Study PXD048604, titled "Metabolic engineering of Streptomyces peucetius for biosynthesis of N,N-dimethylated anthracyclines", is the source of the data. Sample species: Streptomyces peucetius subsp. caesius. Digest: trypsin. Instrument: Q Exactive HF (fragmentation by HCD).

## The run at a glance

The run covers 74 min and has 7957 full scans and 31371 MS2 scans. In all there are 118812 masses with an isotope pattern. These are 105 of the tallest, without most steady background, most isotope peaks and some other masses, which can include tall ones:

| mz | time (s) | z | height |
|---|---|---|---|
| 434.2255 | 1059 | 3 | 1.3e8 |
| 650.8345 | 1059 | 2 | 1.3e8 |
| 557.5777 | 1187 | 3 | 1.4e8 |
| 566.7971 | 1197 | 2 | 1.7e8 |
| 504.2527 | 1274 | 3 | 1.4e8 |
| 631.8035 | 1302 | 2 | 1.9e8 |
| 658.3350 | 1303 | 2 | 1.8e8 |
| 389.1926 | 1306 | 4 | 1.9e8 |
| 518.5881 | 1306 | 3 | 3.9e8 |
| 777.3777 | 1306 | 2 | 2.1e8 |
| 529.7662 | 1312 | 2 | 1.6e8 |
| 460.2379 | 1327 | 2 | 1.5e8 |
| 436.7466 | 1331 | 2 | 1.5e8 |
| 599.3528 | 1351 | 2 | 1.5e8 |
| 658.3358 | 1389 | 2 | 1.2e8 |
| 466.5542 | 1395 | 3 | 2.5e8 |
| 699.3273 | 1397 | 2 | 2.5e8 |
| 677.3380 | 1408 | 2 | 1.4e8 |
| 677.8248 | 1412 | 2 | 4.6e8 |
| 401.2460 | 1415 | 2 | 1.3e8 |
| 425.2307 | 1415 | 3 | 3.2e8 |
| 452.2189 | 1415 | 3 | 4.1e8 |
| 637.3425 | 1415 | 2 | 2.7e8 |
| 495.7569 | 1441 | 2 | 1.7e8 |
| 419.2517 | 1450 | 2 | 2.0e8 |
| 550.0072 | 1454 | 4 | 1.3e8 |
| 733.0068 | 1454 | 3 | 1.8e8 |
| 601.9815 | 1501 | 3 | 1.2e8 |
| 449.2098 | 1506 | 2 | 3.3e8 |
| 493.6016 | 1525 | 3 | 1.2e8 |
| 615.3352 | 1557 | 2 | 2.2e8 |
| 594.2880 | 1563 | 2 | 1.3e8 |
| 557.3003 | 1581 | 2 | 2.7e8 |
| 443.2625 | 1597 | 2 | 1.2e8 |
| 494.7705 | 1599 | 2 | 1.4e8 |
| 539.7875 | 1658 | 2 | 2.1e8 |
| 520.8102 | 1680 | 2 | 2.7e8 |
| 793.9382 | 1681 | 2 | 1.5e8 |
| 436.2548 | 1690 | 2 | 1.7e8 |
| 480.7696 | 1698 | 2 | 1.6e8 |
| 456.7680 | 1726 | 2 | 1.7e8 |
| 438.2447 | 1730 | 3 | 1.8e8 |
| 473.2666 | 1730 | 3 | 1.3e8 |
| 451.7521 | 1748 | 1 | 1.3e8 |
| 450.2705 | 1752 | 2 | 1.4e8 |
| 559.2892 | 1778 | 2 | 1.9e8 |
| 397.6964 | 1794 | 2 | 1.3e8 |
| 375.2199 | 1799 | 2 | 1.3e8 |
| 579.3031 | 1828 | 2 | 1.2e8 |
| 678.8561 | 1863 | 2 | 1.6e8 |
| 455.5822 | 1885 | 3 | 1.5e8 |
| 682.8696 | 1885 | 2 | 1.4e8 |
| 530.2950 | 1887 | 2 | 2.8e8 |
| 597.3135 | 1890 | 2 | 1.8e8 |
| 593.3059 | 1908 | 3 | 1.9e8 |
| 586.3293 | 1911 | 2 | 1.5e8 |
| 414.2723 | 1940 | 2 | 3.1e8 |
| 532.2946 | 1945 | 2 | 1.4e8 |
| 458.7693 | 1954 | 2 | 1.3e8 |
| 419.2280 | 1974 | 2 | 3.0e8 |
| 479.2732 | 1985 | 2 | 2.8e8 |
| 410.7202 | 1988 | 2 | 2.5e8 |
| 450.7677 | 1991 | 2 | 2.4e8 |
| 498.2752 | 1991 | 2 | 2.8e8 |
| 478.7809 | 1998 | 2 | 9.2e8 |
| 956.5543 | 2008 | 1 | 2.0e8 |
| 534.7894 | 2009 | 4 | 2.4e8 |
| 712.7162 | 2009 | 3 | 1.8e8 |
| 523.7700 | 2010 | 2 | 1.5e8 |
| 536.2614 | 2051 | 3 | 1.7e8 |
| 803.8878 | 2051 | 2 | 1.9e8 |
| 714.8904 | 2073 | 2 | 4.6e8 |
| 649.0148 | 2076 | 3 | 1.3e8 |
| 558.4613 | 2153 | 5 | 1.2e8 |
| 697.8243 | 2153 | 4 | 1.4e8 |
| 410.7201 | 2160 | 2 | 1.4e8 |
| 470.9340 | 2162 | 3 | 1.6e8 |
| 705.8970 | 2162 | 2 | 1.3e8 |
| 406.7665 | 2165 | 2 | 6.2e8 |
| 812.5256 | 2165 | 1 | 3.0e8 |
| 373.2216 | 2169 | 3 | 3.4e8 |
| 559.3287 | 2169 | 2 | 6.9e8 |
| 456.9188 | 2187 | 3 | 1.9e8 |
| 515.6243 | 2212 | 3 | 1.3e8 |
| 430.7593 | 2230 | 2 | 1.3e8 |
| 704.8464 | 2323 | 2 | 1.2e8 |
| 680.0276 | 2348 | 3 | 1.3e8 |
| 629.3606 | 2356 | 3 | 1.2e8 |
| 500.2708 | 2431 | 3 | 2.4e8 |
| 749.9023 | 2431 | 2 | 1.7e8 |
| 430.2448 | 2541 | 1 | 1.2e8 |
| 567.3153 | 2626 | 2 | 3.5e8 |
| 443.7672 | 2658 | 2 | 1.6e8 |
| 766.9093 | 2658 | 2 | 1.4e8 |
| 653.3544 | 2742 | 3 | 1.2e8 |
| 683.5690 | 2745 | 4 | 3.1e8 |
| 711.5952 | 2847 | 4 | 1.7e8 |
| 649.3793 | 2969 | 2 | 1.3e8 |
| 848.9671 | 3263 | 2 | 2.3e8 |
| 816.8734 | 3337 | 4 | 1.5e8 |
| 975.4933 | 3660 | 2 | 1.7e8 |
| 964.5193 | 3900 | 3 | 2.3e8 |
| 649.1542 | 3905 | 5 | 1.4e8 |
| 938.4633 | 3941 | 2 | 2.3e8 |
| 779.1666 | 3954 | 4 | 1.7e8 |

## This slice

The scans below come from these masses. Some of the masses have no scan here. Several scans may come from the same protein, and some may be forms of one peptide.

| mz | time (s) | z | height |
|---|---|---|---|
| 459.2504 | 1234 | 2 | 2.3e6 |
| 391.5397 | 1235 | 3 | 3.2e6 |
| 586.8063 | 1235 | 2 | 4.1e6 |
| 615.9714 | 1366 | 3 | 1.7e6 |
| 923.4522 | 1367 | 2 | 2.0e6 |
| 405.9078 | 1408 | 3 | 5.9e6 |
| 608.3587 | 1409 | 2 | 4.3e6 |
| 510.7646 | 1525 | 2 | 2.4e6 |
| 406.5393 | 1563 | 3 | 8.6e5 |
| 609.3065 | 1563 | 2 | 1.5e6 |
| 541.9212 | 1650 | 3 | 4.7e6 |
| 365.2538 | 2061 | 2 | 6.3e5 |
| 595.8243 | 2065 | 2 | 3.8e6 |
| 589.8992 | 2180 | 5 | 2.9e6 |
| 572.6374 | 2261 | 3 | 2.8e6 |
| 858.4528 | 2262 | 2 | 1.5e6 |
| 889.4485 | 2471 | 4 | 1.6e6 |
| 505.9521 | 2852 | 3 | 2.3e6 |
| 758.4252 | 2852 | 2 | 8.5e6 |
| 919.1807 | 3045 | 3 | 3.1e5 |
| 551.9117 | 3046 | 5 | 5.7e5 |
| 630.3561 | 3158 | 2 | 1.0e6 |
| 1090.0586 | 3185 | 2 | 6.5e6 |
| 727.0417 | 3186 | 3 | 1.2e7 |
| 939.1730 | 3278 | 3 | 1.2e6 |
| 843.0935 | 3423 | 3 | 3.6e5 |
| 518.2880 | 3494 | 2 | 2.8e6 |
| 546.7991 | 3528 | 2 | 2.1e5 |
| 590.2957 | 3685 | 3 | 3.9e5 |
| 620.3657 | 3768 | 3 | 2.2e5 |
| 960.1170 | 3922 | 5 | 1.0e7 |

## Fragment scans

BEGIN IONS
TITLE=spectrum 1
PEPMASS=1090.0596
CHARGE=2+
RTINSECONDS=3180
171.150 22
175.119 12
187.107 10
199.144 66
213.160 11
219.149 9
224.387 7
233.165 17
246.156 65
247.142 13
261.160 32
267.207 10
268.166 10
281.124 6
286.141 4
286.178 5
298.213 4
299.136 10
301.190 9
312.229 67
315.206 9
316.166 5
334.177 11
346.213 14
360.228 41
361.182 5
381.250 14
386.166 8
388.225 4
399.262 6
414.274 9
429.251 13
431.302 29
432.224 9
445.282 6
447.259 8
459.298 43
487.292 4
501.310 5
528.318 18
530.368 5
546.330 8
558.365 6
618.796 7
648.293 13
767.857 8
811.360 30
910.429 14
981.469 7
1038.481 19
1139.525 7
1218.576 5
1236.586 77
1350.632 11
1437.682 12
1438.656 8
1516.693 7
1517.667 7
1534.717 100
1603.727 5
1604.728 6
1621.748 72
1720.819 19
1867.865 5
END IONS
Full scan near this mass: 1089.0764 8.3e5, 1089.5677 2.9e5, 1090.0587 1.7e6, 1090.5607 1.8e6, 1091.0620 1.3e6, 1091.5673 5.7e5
Sequence: VVLFVSPSNPTGAVYSEADAR, very strong
Peaks accounted for:
y(15)+	1534.717
y(12)+	1236.586
y(16)+	1621.748
b(3)+	312.229
b(2)+	199.144
y(2)+	246.156
b(4)+	459.298
internal VLF	360.228
internal LF	261.160
y(7)+	811.360
a(4)+	431.302
a(2)+	171.150
y(10)+	1038.481
y(17)+	1720.819
internal LF-CO	233.165
y(8)+	910.429
y(6)+	648.293
y(1)+	175.119
internal VL	213.160
y(13)+	1350.632
internal FVS	334.177
internal PSN	299.136
internal VS	187.107
y(4)+	432.224
internal LFVS	447.259
y(15)++	767.857
internal SPSN	386.166
y(9)+	981.469
y(11)+	1139.525
y(12)++	618.796
y(15)-H2O+	1516.693
b(5)+	558.365
y(16)-NH3+	1604.728
internal PSN-H2O	281.124
y(3)+	361.182
y(16)-H2O+	1603.727
internal FVS-H2O	316.166
a(5)+	530.368
y(12)-H2O+	1218.576

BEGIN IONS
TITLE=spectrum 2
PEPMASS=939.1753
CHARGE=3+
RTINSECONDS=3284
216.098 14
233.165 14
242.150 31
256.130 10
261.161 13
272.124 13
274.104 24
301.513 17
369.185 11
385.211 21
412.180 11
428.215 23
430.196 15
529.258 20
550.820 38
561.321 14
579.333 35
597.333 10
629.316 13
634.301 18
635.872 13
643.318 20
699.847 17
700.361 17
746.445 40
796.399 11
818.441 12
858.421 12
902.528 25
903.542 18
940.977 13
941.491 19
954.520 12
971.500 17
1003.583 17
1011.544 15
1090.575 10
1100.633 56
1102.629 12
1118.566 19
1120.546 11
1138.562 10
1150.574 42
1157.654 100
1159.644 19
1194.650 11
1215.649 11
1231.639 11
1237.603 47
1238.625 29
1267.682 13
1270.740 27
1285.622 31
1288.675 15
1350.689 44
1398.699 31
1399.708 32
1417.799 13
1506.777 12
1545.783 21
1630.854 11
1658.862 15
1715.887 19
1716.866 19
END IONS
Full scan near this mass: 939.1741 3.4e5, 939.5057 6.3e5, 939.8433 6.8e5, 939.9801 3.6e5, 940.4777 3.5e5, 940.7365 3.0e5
Sequence: AGIADPDRPTGSFLFLGPTGVGKTELAK, strong
Peaks accounted for:
y(12)+	1157.654
y(11)+	1100.633
y(7)+	746.445
y(11)++	550.820
y(12)++	579.333
b(14)+ iso1	1399.708
b(14)+	1398.699
b(13)+	1285.622
b(3)+	242.150
y(13)+	1270.740
y(9)+	902.528
b(5)+	428.215
b(15)+	1545.783
b(13)++	643.318
b(17)+	1715.887
b(13)-H2O++	634.301
b(14)++	699.847
y(10)+	1003.583
b(16)+	1658.862
y(5)+	561.321
internal FL-CO	233.165
y(13)++	635.872
internal FL	261.161
y(14)+	1417.799
b(8)+	796.399
b(12)-H2O+	1120.546
y(23)++	1194.650
a(16)+	1630.854
internal PTG	256.130
b(12)+	1138.562

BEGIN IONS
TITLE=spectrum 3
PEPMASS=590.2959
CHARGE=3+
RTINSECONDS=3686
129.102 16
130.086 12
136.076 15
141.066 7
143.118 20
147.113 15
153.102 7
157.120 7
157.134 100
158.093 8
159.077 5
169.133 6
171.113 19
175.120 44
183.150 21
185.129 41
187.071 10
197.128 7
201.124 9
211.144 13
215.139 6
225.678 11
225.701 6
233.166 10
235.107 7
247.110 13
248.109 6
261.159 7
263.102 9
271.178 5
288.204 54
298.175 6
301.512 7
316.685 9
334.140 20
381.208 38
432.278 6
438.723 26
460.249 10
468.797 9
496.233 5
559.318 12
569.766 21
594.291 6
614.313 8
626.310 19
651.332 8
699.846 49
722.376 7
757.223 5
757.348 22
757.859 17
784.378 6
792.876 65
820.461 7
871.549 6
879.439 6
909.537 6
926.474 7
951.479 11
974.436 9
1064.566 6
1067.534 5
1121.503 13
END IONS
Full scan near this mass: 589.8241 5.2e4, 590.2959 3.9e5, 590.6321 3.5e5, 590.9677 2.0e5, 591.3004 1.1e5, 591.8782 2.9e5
Sequence: ALADFLFDDERAMVR, very strong
Peaks accounted for:
a(2)+	157.134
y(13)++	792.876
y(11)++	699.846
y(1)+	175.120
b(2)+	185.129
y(6)++	381.208
y(7)++	438.723
y(12)++	757.348
y(9)++	569.766
internal ADF	334.140
y(10)++	626.310
y(9)-NH3+	1121.503
internal FL-CO	233.166
internal AD	187.071
y(5)++	316.685
internal DF	263.102
y(8)-NH3+	974.436
y(1)-NH3+	158.093
internal FL	261.159
internal DF-CO	235.107
internal AD-CO	159.077
y(8)++	496.233

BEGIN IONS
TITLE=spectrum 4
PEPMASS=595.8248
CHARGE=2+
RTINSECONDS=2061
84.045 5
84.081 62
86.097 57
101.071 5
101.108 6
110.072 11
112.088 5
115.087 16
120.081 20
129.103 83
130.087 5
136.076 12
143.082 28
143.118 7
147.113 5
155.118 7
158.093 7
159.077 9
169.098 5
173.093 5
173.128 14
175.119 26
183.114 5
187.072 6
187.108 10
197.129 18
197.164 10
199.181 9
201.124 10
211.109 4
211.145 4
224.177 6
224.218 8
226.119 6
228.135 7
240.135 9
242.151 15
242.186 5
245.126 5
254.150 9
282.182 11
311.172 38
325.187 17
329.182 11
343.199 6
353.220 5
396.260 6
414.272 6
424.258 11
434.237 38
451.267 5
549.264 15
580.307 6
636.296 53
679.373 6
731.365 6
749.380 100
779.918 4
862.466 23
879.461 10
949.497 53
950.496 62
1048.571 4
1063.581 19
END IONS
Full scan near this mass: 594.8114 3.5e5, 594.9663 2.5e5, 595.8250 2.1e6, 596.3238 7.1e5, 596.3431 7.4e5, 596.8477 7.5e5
Sequence: AAVSIISDTASR, very strong
Peaks accounted for:
y(7)+	749.380
y(9)+ iso1	950.496
imm. L/I	86.097
y(6)+	636.296
y(9)+	949.497
y(4)+	434.237
b(4)-H2O+	311.172
b(2)+	143.082
y(1)+	175.119
y(8)+	862.466
a(2)+	115.087
y(5)+	549.264
b(3)+	242.151
internal SI-CO	173.128
b(5)-H2O+	424.258
b(4)+	329.182
internal VS	187.108
internal SI	201.124
internal AS	159.077
y(1)-NH3+	158.093
y(7)-H2O+	731.365
internal VS-H2O	169.098
internal SI-H2O	183.114
imm. R-NH3	112.088
internal TA	173.093
y(2)-NH3+	245.126
y(10)+	1048.571

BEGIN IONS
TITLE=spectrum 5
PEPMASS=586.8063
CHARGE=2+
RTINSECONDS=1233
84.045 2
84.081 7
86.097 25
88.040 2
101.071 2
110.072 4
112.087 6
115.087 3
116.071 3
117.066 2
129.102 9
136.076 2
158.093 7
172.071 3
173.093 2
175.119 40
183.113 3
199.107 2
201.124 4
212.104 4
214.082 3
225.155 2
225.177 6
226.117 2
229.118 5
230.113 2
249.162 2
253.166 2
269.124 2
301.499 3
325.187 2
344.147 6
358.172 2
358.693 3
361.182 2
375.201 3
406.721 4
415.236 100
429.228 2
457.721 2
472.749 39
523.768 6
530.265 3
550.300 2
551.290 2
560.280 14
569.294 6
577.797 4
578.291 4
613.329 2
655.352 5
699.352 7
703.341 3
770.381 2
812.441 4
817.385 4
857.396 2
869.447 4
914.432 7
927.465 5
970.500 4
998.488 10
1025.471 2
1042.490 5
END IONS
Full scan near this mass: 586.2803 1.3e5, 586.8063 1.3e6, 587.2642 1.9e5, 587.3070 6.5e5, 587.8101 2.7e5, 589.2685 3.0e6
Sequence: LDDLRGQAER, very strong
Peaks accounted for:
y(7)++	415.236
y(1)+	175.119
y(8)++	472.749
imm. L/I	86.097
y(5)+	560.280
b(9)+	998.488
y(6)-NH3+	699.352
y(1)-NH3+	158.093
b(3)+	344.147
imm. R-NH3	112.087
y(8)-NH3+	927.465
y(9)-NH3+	1042.490
b(2)+	229.118
a(2)+	201.124
parent-NH3++	578.291
y(7)-NH3+	812.441
b(8)+	869.447
a(9)+	970.500
parent-H2O++	577.797
y(7)-NH3++	406.721
y(6)++	358.693
y(9)++	530.265
y(3)+	375.201
b(5)+	613.329
imm. Q	101.071
imm. E-H2O	84.045
y(3)-NH3+	358.172
imm. D	88.040

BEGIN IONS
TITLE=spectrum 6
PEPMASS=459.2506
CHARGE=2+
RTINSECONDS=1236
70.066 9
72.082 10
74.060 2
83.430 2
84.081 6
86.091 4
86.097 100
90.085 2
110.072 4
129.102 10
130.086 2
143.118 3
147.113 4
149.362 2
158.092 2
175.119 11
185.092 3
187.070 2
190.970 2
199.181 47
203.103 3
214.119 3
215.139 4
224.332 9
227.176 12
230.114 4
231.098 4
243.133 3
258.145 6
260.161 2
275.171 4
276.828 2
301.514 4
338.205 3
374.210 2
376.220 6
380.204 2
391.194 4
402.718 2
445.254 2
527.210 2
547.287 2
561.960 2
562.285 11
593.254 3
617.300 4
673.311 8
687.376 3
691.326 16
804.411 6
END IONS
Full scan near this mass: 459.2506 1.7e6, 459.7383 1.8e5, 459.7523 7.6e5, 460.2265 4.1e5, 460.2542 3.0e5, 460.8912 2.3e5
Sequence: LLEGETQK, very strong
Peaks accounted for:
imm. L/I	86.097
a(2)+	199.181
y(6)+	691.326
b(2)+	227.176
y(5)+	562.285
y(1)-H2O+	129.102
y(6)-H2O+	673.311
imm. K-NH3	84.081
y(2)-NH3+	258.145
y(3)+	376.220
y(7)+	804.411
y(1)+	147.113
internal LE-CO	215.139
y(2)+	275.171
internal TQ	230.114
internal ET	231.098
internal LE	243.133
internal ET-CO	203.103
b(3)-H2O+	338.205
imm. T	74.060
internal EG	187.070
y(1)-NH3+	130.086

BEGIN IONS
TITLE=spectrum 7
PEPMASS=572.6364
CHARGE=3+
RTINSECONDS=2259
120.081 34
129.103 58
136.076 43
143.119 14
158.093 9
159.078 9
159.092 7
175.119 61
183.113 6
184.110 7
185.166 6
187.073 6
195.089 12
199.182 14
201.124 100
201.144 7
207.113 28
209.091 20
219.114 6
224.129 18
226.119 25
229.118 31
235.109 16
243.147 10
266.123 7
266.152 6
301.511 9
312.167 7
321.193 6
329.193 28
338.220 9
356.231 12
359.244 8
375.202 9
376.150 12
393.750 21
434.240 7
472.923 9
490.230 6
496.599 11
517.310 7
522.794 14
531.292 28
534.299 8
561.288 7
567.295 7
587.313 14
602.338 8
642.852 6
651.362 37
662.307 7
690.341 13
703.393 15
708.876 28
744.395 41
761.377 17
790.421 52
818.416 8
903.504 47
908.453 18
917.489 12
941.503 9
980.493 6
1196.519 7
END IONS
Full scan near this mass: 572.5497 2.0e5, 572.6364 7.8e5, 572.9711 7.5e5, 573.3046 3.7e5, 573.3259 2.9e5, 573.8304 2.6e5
Sequence: DLADKEEELRGLTAR, very strong
Peaks accounted for:
a(2)+	201.124
y(1)+	175.119
y(13)++	744.395
y(11)++	651.362
b(2)+	229.118
y(3)-H2O+	329.193
y(12)++	708.876
y(7)++	393.750
y(9)++	522.794
y(10)++	587.313
y(13)+++	496.599
y(1)-NH3+	158.093
y(12)+++	472.923
y(5)+	517.310
y(11)-NH3++	642.852

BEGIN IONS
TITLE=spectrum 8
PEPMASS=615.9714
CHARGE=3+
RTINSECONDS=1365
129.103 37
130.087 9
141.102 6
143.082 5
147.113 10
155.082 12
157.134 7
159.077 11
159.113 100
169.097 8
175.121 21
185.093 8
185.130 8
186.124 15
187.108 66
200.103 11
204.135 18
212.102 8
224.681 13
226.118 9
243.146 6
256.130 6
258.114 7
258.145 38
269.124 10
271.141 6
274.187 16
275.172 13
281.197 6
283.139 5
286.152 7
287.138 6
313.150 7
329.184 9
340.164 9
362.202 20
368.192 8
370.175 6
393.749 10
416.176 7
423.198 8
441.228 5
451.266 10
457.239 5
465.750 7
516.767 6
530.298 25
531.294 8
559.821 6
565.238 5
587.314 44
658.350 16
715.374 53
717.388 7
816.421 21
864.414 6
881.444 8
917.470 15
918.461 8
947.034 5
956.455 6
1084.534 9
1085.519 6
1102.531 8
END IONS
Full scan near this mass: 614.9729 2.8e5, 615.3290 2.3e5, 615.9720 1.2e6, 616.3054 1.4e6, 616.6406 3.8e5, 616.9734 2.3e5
Sequence: SVAAGAESAGGATTGAGPASAGK, very strong
Peaks accounted for:
a(2)+	159.113
b(2)+	187.108
y(9)+	715.374
y(7)+	587.314
b(3)+	258.145
y(1)-H2O+	129.103
y(6)+	530.298
y(10)+	816.421
y(4)+	362.202
y(2)+	204.135
y(8)+	658.350
y(2)-H2O+	186.124
y(11)+	917.470
y(3)+	275.172
internal GP	155.082
internal AAG	200.103
internal SA	159.077
y(1)+	147.113
y(1)-NH3+	130.087
y(14)-H2O+	1084.534
b(4)+	329.184
internal AGP	226.118
b(2)-H2O+	169.097
y(14)+	1102.531
b(5)-H2O+	368.192
internal GPAS	313.150
internal AAGA	271.141
internal PAS	256.130
internal GGAT	287.138
y(14)-NH3+	1085.519
internal AA	143.082
b(6)+	457.239
internal GAGP	283.139

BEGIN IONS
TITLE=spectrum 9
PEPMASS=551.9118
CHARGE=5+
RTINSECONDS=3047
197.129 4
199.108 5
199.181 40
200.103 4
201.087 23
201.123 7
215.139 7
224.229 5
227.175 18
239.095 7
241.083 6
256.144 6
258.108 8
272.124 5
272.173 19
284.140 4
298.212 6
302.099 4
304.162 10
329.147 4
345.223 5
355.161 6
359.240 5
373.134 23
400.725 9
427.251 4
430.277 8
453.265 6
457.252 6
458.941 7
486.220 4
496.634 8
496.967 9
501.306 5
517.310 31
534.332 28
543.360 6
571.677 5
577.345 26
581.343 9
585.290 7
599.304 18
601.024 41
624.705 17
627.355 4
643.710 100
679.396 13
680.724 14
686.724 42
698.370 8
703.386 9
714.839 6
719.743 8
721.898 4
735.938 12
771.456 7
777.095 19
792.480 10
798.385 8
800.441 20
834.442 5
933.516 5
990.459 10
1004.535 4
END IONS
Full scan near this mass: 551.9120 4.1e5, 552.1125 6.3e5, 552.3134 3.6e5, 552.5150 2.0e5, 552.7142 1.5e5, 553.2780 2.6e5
Sequence: LIAEGDVEGAAEILGRPHRVEGIVVR, strong
Peaks accounted for:
y(18)+++	643.710
y(19)+++	686.724
y(16)+++	601.024
a(2)+	199.181
y(14)+++	534.332
y(15)+++	577.345
internal AEGD	373.134
internal AE	201.087
y(22)+++	777.095
b(2)+	227.175
b(6)+	599.304
y(17)+++	624.705
y(12)-NH3++	679.396
y(13)-NH3++	735.938
y(14)-NH3++	792.480
y(13)+++ iso1	496.967
y(10)++	581.343
y(13)+++	496.634
b(7)+	698.370
y(20)+++	719.743
internal AEG	258.108
y(12)+++	458.941
b(3)+	298.212
y(5)+	543.360
internal GDV	272.124
b(4)+	427.251
internal EGAA	329.147
internal GAA	200.103
internal EGD	302.099

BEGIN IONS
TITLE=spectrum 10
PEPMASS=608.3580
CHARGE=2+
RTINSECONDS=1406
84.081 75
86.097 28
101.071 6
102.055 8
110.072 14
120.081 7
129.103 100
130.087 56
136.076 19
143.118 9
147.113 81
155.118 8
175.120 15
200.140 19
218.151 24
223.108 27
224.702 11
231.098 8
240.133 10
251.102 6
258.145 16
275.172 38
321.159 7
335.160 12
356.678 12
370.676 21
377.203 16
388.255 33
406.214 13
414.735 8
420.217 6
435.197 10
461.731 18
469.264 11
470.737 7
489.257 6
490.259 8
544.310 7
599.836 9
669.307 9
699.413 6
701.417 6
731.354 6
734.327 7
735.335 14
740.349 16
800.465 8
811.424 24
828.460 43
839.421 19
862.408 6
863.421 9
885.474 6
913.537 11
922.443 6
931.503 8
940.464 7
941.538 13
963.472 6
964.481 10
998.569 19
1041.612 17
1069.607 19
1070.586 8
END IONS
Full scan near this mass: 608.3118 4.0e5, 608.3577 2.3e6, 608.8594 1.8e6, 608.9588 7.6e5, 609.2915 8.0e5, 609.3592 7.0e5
Sequence: KRTELAELGAK, very strong
Peaks accounted for:
y(1)-H2O+	129.103
y(1)+	147.113
imm. K-NH3	84.081
y(1)-NH3+	130.087
b(7)+	828.460
y(3)+	275.172
y(4)+	388.255
imm. L/I	86.097
b(7)-NH3+	811.424
y(2)+	218.151
b(9)+	998.569
y(2)-H2O+	200.140
b(10)+	1069.607
a(10)+	1041.612
y(3)-NH3+	258.145
b(8)+	941.538
b(7)-NH3++	406.214
parent-NH3++	599.836
a(7)+	800.465
imm. E	102.055
b(7)++	414.735
y(9)+	931.503
y(10)-NH3+	1070.586
internal TE	231.098
y(10)++	544.310
b(6)+	699.413
y(7)+	701.417

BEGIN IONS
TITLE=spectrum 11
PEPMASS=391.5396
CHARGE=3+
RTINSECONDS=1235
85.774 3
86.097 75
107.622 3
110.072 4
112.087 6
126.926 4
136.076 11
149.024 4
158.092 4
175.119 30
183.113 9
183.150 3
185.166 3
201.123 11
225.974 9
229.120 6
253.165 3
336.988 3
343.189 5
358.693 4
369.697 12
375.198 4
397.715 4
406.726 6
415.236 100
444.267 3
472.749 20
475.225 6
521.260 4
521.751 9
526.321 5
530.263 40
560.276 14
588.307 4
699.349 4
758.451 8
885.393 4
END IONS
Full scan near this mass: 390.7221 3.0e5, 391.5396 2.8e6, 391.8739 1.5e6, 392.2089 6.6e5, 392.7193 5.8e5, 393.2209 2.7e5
Same neutral mass as scan 5, at another charge and at about the same time. Recurring here: scan 5's b(2)+, y(1)+, y(3)+, y(5)+, y(6)++, y(7)++, y(8)++ and y(9)++.
Sequence: LDDLRGQAER, very strong
Peaks accounted for:
y(7)++	415.236
imm. L/I	86.097
y(9)++	530.263
y(1)+	175.119
y(8)++	472.749
y(5)+	560.276
a(2)+	201.123
y(9)-NH3++	521.751
b(2)+	229.120
y(7)-NH3++	406.726
imm. R-NH3	112.087
y(1)-NH3+	158.092
y(3)+	375.198
y(6)++	358.693
y(9)-H2O++	521.260
y(6)-NH3+	699.349

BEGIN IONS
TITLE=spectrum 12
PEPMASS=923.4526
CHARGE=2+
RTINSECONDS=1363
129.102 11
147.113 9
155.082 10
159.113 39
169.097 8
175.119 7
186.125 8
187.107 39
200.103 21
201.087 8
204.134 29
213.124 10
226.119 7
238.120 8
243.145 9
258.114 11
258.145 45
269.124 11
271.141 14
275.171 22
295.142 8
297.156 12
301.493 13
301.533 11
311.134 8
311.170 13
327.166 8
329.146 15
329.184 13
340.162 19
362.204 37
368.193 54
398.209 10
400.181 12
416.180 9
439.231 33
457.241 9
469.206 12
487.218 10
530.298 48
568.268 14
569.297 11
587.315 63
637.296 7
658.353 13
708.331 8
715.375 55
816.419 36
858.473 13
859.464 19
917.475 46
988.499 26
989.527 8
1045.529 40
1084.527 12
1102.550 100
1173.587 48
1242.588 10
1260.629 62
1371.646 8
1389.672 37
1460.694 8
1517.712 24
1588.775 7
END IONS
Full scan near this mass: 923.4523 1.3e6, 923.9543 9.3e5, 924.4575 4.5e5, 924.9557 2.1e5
Same neutral mass as scan 8, at another charge and at about the same time. Shared peaks include scan 8's y(4)+, y(6)+, y(7)+, y(8)+, y(9)+, y(10)+, y(11)+ and y(14)+.
Sequence: SVAAGAESAGGATTGAGPASAGK, very strong
Peaks accounted for:
y(14)+	1102.550
y(7)+	587.315
y(16)+	1260.629
y(9)+	715.375
b(5)-H2O+	368.193
y(6)+	530.298
y(15)+	1173.587
y(11)+	917.475
b(3)+	258.145
y(13)+	1045.529
a(2)+	159.113
b(2)+	187.107
y(17)+	1389.672
y(4)+	362.204
y(10)+	816.419
b(6)-H2O+	439.231
y(2)+	204.134
y(12)+	988.499
y(19)+	1517.712
y(3)+	275.171
internal AAG	200.103
internal AGAE	329.146
b(7)-H2O+	568.268
internal AAGA	271.141
y(8)+	658.353
b(4)-H2O+	311.170
b(4)+	329.184
y(14)-H2O+	1084.527
internal AGPA	297.156
y(7)-H2O+	569.297
y(1)-H2O+	129.102
internal GP	155.082
y(1)+	147.113
b(6)+	457.241
y(17)-H2O+	1371.646
b(2)-H2O+	169.097
internal PASA	327.166
y(2)-H2O+	186.125
internal AE	201.087
y(18)+	1460.694
internal AGP	226.119
y(20)+	1588.775

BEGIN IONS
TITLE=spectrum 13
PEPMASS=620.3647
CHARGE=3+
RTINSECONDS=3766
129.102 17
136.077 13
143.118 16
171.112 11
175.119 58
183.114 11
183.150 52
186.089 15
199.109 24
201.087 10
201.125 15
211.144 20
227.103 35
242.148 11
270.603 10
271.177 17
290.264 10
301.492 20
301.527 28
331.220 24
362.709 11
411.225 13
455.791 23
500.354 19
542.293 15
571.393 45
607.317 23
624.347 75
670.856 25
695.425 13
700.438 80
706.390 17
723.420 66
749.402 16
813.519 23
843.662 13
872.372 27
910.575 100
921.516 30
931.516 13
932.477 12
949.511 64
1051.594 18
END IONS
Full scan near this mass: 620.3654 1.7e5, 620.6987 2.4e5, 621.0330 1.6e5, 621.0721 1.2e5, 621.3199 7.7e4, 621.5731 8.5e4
Sequence: QLRPEVPEPLEALVLR, very strong
Peaks accounted for:
y(8)+	910.575
y(6)+	700.438
b(5)+	624.347
b(6)+	723.420
b(8)+	949.511
y(1)+	175.119
internal PL-CO	183.150
y(5)+	571.393
internal PE	227.103
a(8)+	921.516
internal PE-CO	199.109
y(7)+	813.519
b(5)-NH3+	607.317
y(8)++	455.791
internal PL	211.144
y(4)+	500.354
y(2)-NH3+	271.177
b(6)-NH3+	706.390
a(6)+	695.425
internal PLEA	411.225
b(8)-NH3+	932.477
b(2)+	242.148
internal EA	201.087

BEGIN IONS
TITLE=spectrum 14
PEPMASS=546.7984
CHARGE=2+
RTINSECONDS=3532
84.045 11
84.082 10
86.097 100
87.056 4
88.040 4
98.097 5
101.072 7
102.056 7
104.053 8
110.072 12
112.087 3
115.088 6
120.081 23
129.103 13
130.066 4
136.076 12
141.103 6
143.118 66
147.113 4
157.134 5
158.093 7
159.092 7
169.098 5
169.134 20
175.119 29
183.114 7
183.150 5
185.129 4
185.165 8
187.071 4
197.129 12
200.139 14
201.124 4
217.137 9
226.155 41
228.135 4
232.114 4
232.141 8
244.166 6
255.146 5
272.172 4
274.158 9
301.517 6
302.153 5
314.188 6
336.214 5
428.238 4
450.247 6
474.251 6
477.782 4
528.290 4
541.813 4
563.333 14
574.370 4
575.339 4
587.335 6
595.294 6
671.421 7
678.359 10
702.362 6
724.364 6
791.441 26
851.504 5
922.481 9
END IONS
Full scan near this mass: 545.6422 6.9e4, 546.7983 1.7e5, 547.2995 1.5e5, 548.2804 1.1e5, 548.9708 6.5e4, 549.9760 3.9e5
Sequence: [Carbamidomethyl]-LMLDIAGFR, strong
Peaks accounted for:
imm. L/I	86.097
a(1)+	143.118
y(1)+	175.119
y(7)+	791.441
imm. F	120.081
y(5)+	563.333
y(6)+	678.359
y(8)+	922.481
a(2)+	274.158
imm. M	104.053
y(1)-NH3+	158.093
y(4)+	450.247
internal IA-CO	157.134
b(2)+	302.153
internal IA	185.129
imm. D	88.040
imm. R-NH3	112.087

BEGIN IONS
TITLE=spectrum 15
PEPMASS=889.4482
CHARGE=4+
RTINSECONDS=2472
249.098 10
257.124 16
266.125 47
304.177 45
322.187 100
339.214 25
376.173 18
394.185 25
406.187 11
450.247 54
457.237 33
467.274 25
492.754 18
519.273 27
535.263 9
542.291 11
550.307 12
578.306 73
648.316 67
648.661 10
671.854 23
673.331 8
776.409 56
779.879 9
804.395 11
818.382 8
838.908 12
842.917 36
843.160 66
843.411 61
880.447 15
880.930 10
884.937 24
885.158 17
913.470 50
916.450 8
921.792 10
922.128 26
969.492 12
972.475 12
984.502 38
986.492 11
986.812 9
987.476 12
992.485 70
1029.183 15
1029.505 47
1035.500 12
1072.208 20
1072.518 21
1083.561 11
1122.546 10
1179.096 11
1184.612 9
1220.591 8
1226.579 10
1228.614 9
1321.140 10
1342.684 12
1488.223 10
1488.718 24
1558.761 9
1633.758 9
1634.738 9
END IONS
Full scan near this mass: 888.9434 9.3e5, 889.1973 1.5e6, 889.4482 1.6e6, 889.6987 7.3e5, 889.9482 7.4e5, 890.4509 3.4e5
Sequence: AIHQQPDGSYVLSVDRIDTDGTTVAHKEIAC[Carbamidomethyl]R at M+2, very strong
Peaks accounted for:
b(3)+	322.187
b(5)+	578.306
y(27)+++	992.485
y(5)+	648.316
y(6)+	776.409
b(4)+	450.247
y(7)+	913.470
y(18)++	1029.505
internal HQ	266.125
b(3)-H2O+	304.177
y(8)+	984.502
y(7)++	457.237
y(4)+	519.273
y(25)+++ iso1	922.128
internal HQQ	394.185
y(16)-H2O++	884.937
y(27)++ iso1	1488.718
y(12)++	671.854
y(8)++	492.754
internal QQ	257.124
a(5)+	550.307
y(12)+	1342.684
y(9)+	1083.561
y(21)++	1179.096
y(3)+	406.187
y(9)++	542.291
b(23)-H2O++	1226.579
y(27)++	1488.223
y(20)++	1122.546
y(25)+++	921.792
y(14)++	779.879
y(10)+	1184.612
y(14)+	1558.761
y(22)++	1228.614

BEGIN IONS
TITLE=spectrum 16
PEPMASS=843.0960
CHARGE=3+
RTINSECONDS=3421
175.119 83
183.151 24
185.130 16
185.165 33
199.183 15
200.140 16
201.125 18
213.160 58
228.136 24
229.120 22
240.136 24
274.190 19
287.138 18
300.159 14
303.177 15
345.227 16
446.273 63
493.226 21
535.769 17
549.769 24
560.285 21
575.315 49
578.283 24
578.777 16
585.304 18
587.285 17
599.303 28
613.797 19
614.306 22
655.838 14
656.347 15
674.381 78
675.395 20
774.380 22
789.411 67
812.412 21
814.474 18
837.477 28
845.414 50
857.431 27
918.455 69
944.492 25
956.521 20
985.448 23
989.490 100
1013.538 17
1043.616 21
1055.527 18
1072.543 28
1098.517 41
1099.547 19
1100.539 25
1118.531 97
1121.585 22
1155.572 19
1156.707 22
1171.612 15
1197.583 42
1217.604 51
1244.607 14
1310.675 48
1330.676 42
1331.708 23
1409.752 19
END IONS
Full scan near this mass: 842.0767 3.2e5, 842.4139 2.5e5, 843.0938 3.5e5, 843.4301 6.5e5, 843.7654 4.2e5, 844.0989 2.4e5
Sequence: SAQSENPDRIVLVEAEDVETAVR, very strong
Peaks accounted for:
y(9)+	989.490
y(10)+	1118.531
y(1)+	175.119
y(6)+	674.381
y(8)+	918.455
y(7)+	789.411
y(4)+	446.273
internal IV	213.160
y(11)+	1217.604
y(5)+	575.315
b(12)+	1310.675
b(11)+	1197.583
y(12)+	1330.676
b(10)+	1098.517
internal IV-CO	185.165
b(11)++	599.303
y(10)-H2O+	1100.539
b(10)++	549.769
b(9)+	985.448
internal VE	229.120
b(9)++	493.226
y(2)+	274.190
b(13)+	1409.752
internal VE-CO	201.125
b(3)+	287.138
y(3)+	345.227
internal VEA	300.159
b(12)++	655.838

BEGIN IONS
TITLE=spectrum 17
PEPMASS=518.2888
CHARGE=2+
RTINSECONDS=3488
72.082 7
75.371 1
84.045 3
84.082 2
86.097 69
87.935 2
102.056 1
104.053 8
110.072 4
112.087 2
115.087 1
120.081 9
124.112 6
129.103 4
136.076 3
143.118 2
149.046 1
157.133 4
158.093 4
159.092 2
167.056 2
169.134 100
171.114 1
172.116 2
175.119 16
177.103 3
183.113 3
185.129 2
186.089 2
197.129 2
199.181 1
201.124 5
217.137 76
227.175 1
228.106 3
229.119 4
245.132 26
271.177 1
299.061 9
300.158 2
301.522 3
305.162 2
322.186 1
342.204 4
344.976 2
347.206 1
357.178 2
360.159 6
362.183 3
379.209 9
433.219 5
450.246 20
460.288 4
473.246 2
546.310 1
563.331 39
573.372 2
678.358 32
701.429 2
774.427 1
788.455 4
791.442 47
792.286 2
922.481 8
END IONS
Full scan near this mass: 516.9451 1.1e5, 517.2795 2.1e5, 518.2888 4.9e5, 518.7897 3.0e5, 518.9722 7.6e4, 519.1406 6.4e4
Compared with scan 14, this peptide measures about 57.02 Da lighter. Recurring here: scan 14's y(1)+, y(4)+, y(5)+, y(6)+, y(7)+ and y(8)+. Shifted by that mass: scan 14's b(2)+ to 245.132.
Sequence: LMLDIAGFR, very strong
Peaks accounted for:
a(2)+	217.137
imm. L/I	86.097
y(7)+	791.442
y(5)+	563.331
y(6)+	678.358
b(2)+	245.132
y(4)+	450.246
y(1)+	175.119
y(3)+	379.209
imm. F	120.081
y(8)+	922.481
imm. M	104.053
internal MLD	360.159
y(4)-NH3+	433.219
internal LD-CO	201.124
internal IA-CO	157.133
internal LD	229.119
y(1)-NH3+	158.093
internal LDI	342.204
y(3)-NH3+	362.183
b(4)+	473.246
y(2)-NH3+	305.162
internal IA	185.129
internal DIAG	357.178
imm. R-NH3	112.087
internal DIA	300.158
y(5)-NH3+	546.310
y(2)+	322.186

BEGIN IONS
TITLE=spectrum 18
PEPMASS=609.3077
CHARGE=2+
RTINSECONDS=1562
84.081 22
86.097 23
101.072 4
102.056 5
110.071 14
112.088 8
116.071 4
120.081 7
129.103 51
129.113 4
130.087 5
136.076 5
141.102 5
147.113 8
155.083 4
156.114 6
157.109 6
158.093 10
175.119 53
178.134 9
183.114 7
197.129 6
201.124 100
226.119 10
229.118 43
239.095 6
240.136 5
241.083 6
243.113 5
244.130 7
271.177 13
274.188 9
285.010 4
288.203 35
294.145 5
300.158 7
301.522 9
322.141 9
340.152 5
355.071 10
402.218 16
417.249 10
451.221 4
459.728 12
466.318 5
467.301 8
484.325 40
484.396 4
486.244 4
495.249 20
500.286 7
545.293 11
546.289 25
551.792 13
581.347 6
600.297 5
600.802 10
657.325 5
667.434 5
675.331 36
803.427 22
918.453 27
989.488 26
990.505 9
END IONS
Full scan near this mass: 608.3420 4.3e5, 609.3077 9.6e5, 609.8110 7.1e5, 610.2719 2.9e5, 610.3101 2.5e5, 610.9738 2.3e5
Compared with scan 7, this peptide measures about 498.29 Da lighter. Recurring here: that scan's b(2)+ and y(1)+. Shifted by that mass, divided by the ion's charge: scan 7's y(11)++ to 402.218 (y(6)++ here), y(12)++ to 459.728 (y(7)++ here), y(13)++ to 495.249 (y(8)++ here).
Sequence: DLADKEEELR, very strong
Peaks accounted for:
a(2)+	201.124
y(1)+	175.119
b(2)+	229.118
y(5)+	675.331
y(2)+	288.203
y(7)+	918.453
y(8)+	989.488
y(4)+	546.289
imm. L/I	86.097
imm. K-NH3	84.081
y(6)+	803.427
y(8)++	495.249
y(6)++	402.218
y(2)-NH3+	271.177
y(9)++	551.792
y(7)++	459.728
y(3)+	417.249
y(1)-NH3+	158.093
imm. R-NH3	112.088
internal DK	244.130
b(3)+	300.158
y(1)-H2O+	157.109
imm. E	102.056
parent-H2O++	600.297
y(5)-H2O+	657.325
y(7)-NH3++	451.221
imm. R	129.113
y(8)-H2O++	486.244

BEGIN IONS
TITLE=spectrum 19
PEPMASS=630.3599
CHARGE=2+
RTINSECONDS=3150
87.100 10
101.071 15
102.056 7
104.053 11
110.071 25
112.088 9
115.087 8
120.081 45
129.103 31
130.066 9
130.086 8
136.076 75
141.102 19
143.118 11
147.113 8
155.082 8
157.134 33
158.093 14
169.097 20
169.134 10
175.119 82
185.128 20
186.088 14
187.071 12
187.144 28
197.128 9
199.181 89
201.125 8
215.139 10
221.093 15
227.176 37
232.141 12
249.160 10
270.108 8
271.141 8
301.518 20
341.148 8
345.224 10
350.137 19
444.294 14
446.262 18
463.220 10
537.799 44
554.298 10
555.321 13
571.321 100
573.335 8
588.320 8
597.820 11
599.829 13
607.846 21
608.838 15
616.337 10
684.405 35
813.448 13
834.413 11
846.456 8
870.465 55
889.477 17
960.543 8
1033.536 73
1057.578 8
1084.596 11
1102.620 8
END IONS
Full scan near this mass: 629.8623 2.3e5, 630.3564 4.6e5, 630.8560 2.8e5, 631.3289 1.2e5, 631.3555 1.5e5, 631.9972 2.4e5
Sequence: LLYGEIPGLER, strong
Peaks accounted for:
y(5)+	571.321
a(2)+	199.181
y(1)+	175.119
imm. Y	136.076
y(9)+	1033.536
y(8)+	870.465
b(2)+	227.176
y(6)+	684.405
internal YGE	350.137
internal YG	221.093
y(1)-NH3+	158.093
y(7)+	813.448
internal GE	187.071
y(5)-NH3+	554.298
internal LYGE	463.220
imm. R-NH3	112.088
internal PG	155.082
imm. E	102.056

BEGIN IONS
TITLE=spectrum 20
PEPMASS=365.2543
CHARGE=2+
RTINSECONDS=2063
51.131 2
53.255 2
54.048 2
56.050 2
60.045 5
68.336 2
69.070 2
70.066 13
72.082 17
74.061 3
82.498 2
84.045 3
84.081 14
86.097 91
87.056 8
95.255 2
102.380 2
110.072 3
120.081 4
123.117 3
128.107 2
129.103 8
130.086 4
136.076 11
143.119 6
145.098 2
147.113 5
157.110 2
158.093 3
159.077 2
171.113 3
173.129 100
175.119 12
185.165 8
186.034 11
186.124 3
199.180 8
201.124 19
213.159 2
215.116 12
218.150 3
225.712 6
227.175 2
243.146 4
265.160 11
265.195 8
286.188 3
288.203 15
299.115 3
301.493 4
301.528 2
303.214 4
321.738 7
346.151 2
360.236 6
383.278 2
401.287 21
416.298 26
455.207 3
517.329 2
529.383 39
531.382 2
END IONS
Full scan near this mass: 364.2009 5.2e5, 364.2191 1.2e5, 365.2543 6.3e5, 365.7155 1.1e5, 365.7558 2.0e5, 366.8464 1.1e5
Sequence: unknown

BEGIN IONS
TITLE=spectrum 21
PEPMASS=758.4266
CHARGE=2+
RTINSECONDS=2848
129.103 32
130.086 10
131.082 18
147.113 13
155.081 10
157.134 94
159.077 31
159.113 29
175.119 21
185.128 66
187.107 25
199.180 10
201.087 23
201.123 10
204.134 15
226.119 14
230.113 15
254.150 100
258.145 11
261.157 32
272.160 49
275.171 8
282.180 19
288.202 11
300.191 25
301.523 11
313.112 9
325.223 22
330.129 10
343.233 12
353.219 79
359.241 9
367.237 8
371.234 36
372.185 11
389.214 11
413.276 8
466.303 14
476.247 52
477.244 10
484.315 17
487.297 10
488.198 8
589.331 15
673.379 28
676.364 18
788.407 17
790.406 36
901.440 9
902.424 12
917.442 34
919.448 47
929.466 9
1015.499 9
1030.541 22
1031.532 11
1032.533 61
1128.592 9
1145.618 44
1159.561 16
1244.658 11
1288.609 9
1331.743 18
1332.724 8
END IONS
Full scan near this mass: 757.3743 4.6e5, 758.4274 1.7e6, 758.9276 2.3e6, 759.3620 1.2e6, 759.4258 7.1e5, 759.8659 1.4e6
Sequence: AISVIIENSLSQNK, very strong
Peaks accounted for:
b(3)-H2O+	254.150
a(2)+	157.134
b(4)-H2O+	353.219
b(2)+	185.128
y(9)+	1032.533
y(4)+	476.247
b(3)+	272.160
y(8)+	919.448
y(10)+	1145.618
y(7)+	790.406
y(2)+	261.157
y(1)-H2O+	129.103
internal SV-CO	159.113
internal SV	187.107
internal ISV	300.191
internal ISV-H2O	282.180
y(6)+	676.364
b(5)+	484.315
y(5)+	589.331
b(5)-H2O+	466.303
y(1)+	147.113
y(8)-NH3+	902.424
y(3)+	389.214
y(3)-NH3+	372.185
internal IS	201.123
y(1)-NH3+	130.086
y(9)-NH3+	1015.499
y(10)-NH3+	1128.592
y(8)-H2O+	901.440
internal ISVI	413.276

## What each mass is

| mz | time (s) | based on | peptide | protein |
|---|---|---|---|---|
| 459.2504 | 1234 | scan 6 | LLEGETQK | clpB |
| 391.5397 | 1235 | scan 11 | LDDLRGQAER | clpB |
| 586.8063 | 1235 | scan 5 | LDDLRGQAER | clpB |
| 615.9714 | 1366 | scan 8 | SVAAGAESAGGATTGAGPASAGK | - |
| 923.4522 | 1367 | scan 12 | SVAAGAESAGGATTGAGPASAGK | - |
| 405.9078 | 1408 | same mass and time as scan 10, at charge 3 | KRTELAELGAK | Single-stranded DNA-binding protein (A0ABY6I8G3) |
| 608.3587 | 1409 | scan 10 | KRTELAELGAK | Single-stranded DNA-binding protein (A0ABY6I8G3) |
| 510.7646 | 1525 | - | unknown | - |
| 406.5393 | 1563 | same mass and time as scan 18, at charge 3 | DLADKEEELR | clpB |
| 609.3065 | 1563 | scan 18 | DLADKEEELR | clpB |
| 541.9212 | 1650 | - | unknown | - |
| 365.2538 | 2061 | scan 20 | unknown | - |
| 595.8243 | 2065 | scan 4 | AAVSIISDTASR | Single-stranded DNA-binding protein (A0ABY6I8G3) |
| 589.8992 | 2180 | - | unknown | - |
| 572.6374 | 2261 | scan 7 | DLADKEEELRGLTAR | clpB |
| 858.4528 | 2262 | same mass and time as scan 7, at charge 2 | DLADKEEELRGLTAR | clpB |
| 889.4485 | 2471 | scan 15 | AIHQQPDGSYVLSVDRIDTDGTTVAHKEIAC[Carbamidomethyl]R at M+2 | - |
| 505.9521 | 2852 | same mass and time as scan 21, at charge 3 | AISVIIENSLSQNK | - |
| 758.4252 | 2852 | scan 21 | AISVIIENSLSQNK | - |
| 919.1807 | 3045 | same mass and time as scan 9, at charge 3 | LIAEGDVEGAAEILGRPHRVEGIVVR | - |
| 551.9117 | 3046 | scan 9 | LIAEGDVEGAAEILGRPHRVEGIVVR | - |
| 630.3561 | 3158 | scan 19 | LLYGEIPGLER | clpB |
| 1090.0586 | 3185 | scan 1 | VVLFVSPSNPTGAVYSEADAR | - |
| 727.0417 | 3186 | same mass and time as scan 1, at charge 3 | VVLFVSPSNPTGAVYSEADAR | - |
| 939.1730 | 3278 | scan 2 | AGIADPDRPTGSFLFLGPTGVGKTELAK | clpB |
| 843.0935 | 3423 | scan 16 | SAQSENPDRIVLVEAEDVETAVR | - |
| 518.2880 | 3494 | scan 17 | LMLDIAGFR | Single-stranded DNA-binding protein (A0ABY6I8G3) |
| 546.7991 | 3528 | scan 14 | [Carbamidomethyl]-LMLDIAGFR | Single-stranded DNA-binding protein (A0ABY6I8G3) |
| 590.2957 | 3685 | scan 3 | ALADFLFDDERAMVR | clpB |
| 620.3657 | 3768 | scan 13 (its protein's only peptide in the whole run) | QLRPEVPEPLEALVLR | non-specific serine/threonine protein kinase (A0ABY6I999) (rests on one peptide) |
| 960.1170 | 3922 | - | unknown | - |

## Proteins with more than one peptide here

- Scans 2, 3, 5, 6, 7, 11, 18 and 19: 7 peptides of Chaperone protein ClpB (clpB, A0ABY6ILD4). These scans cover residues 449-463, 481-490, 503-513, 557-564 and 595-637 of its 863 residues.
- Scans 4, 10, 14 and 17: 3 peptides of Single-stranded DNA-binding protein (OGH68_18615, A0ABY6I8G3). These scans cover residues 52-63, 97-105 and 108-118 of its 170 residues.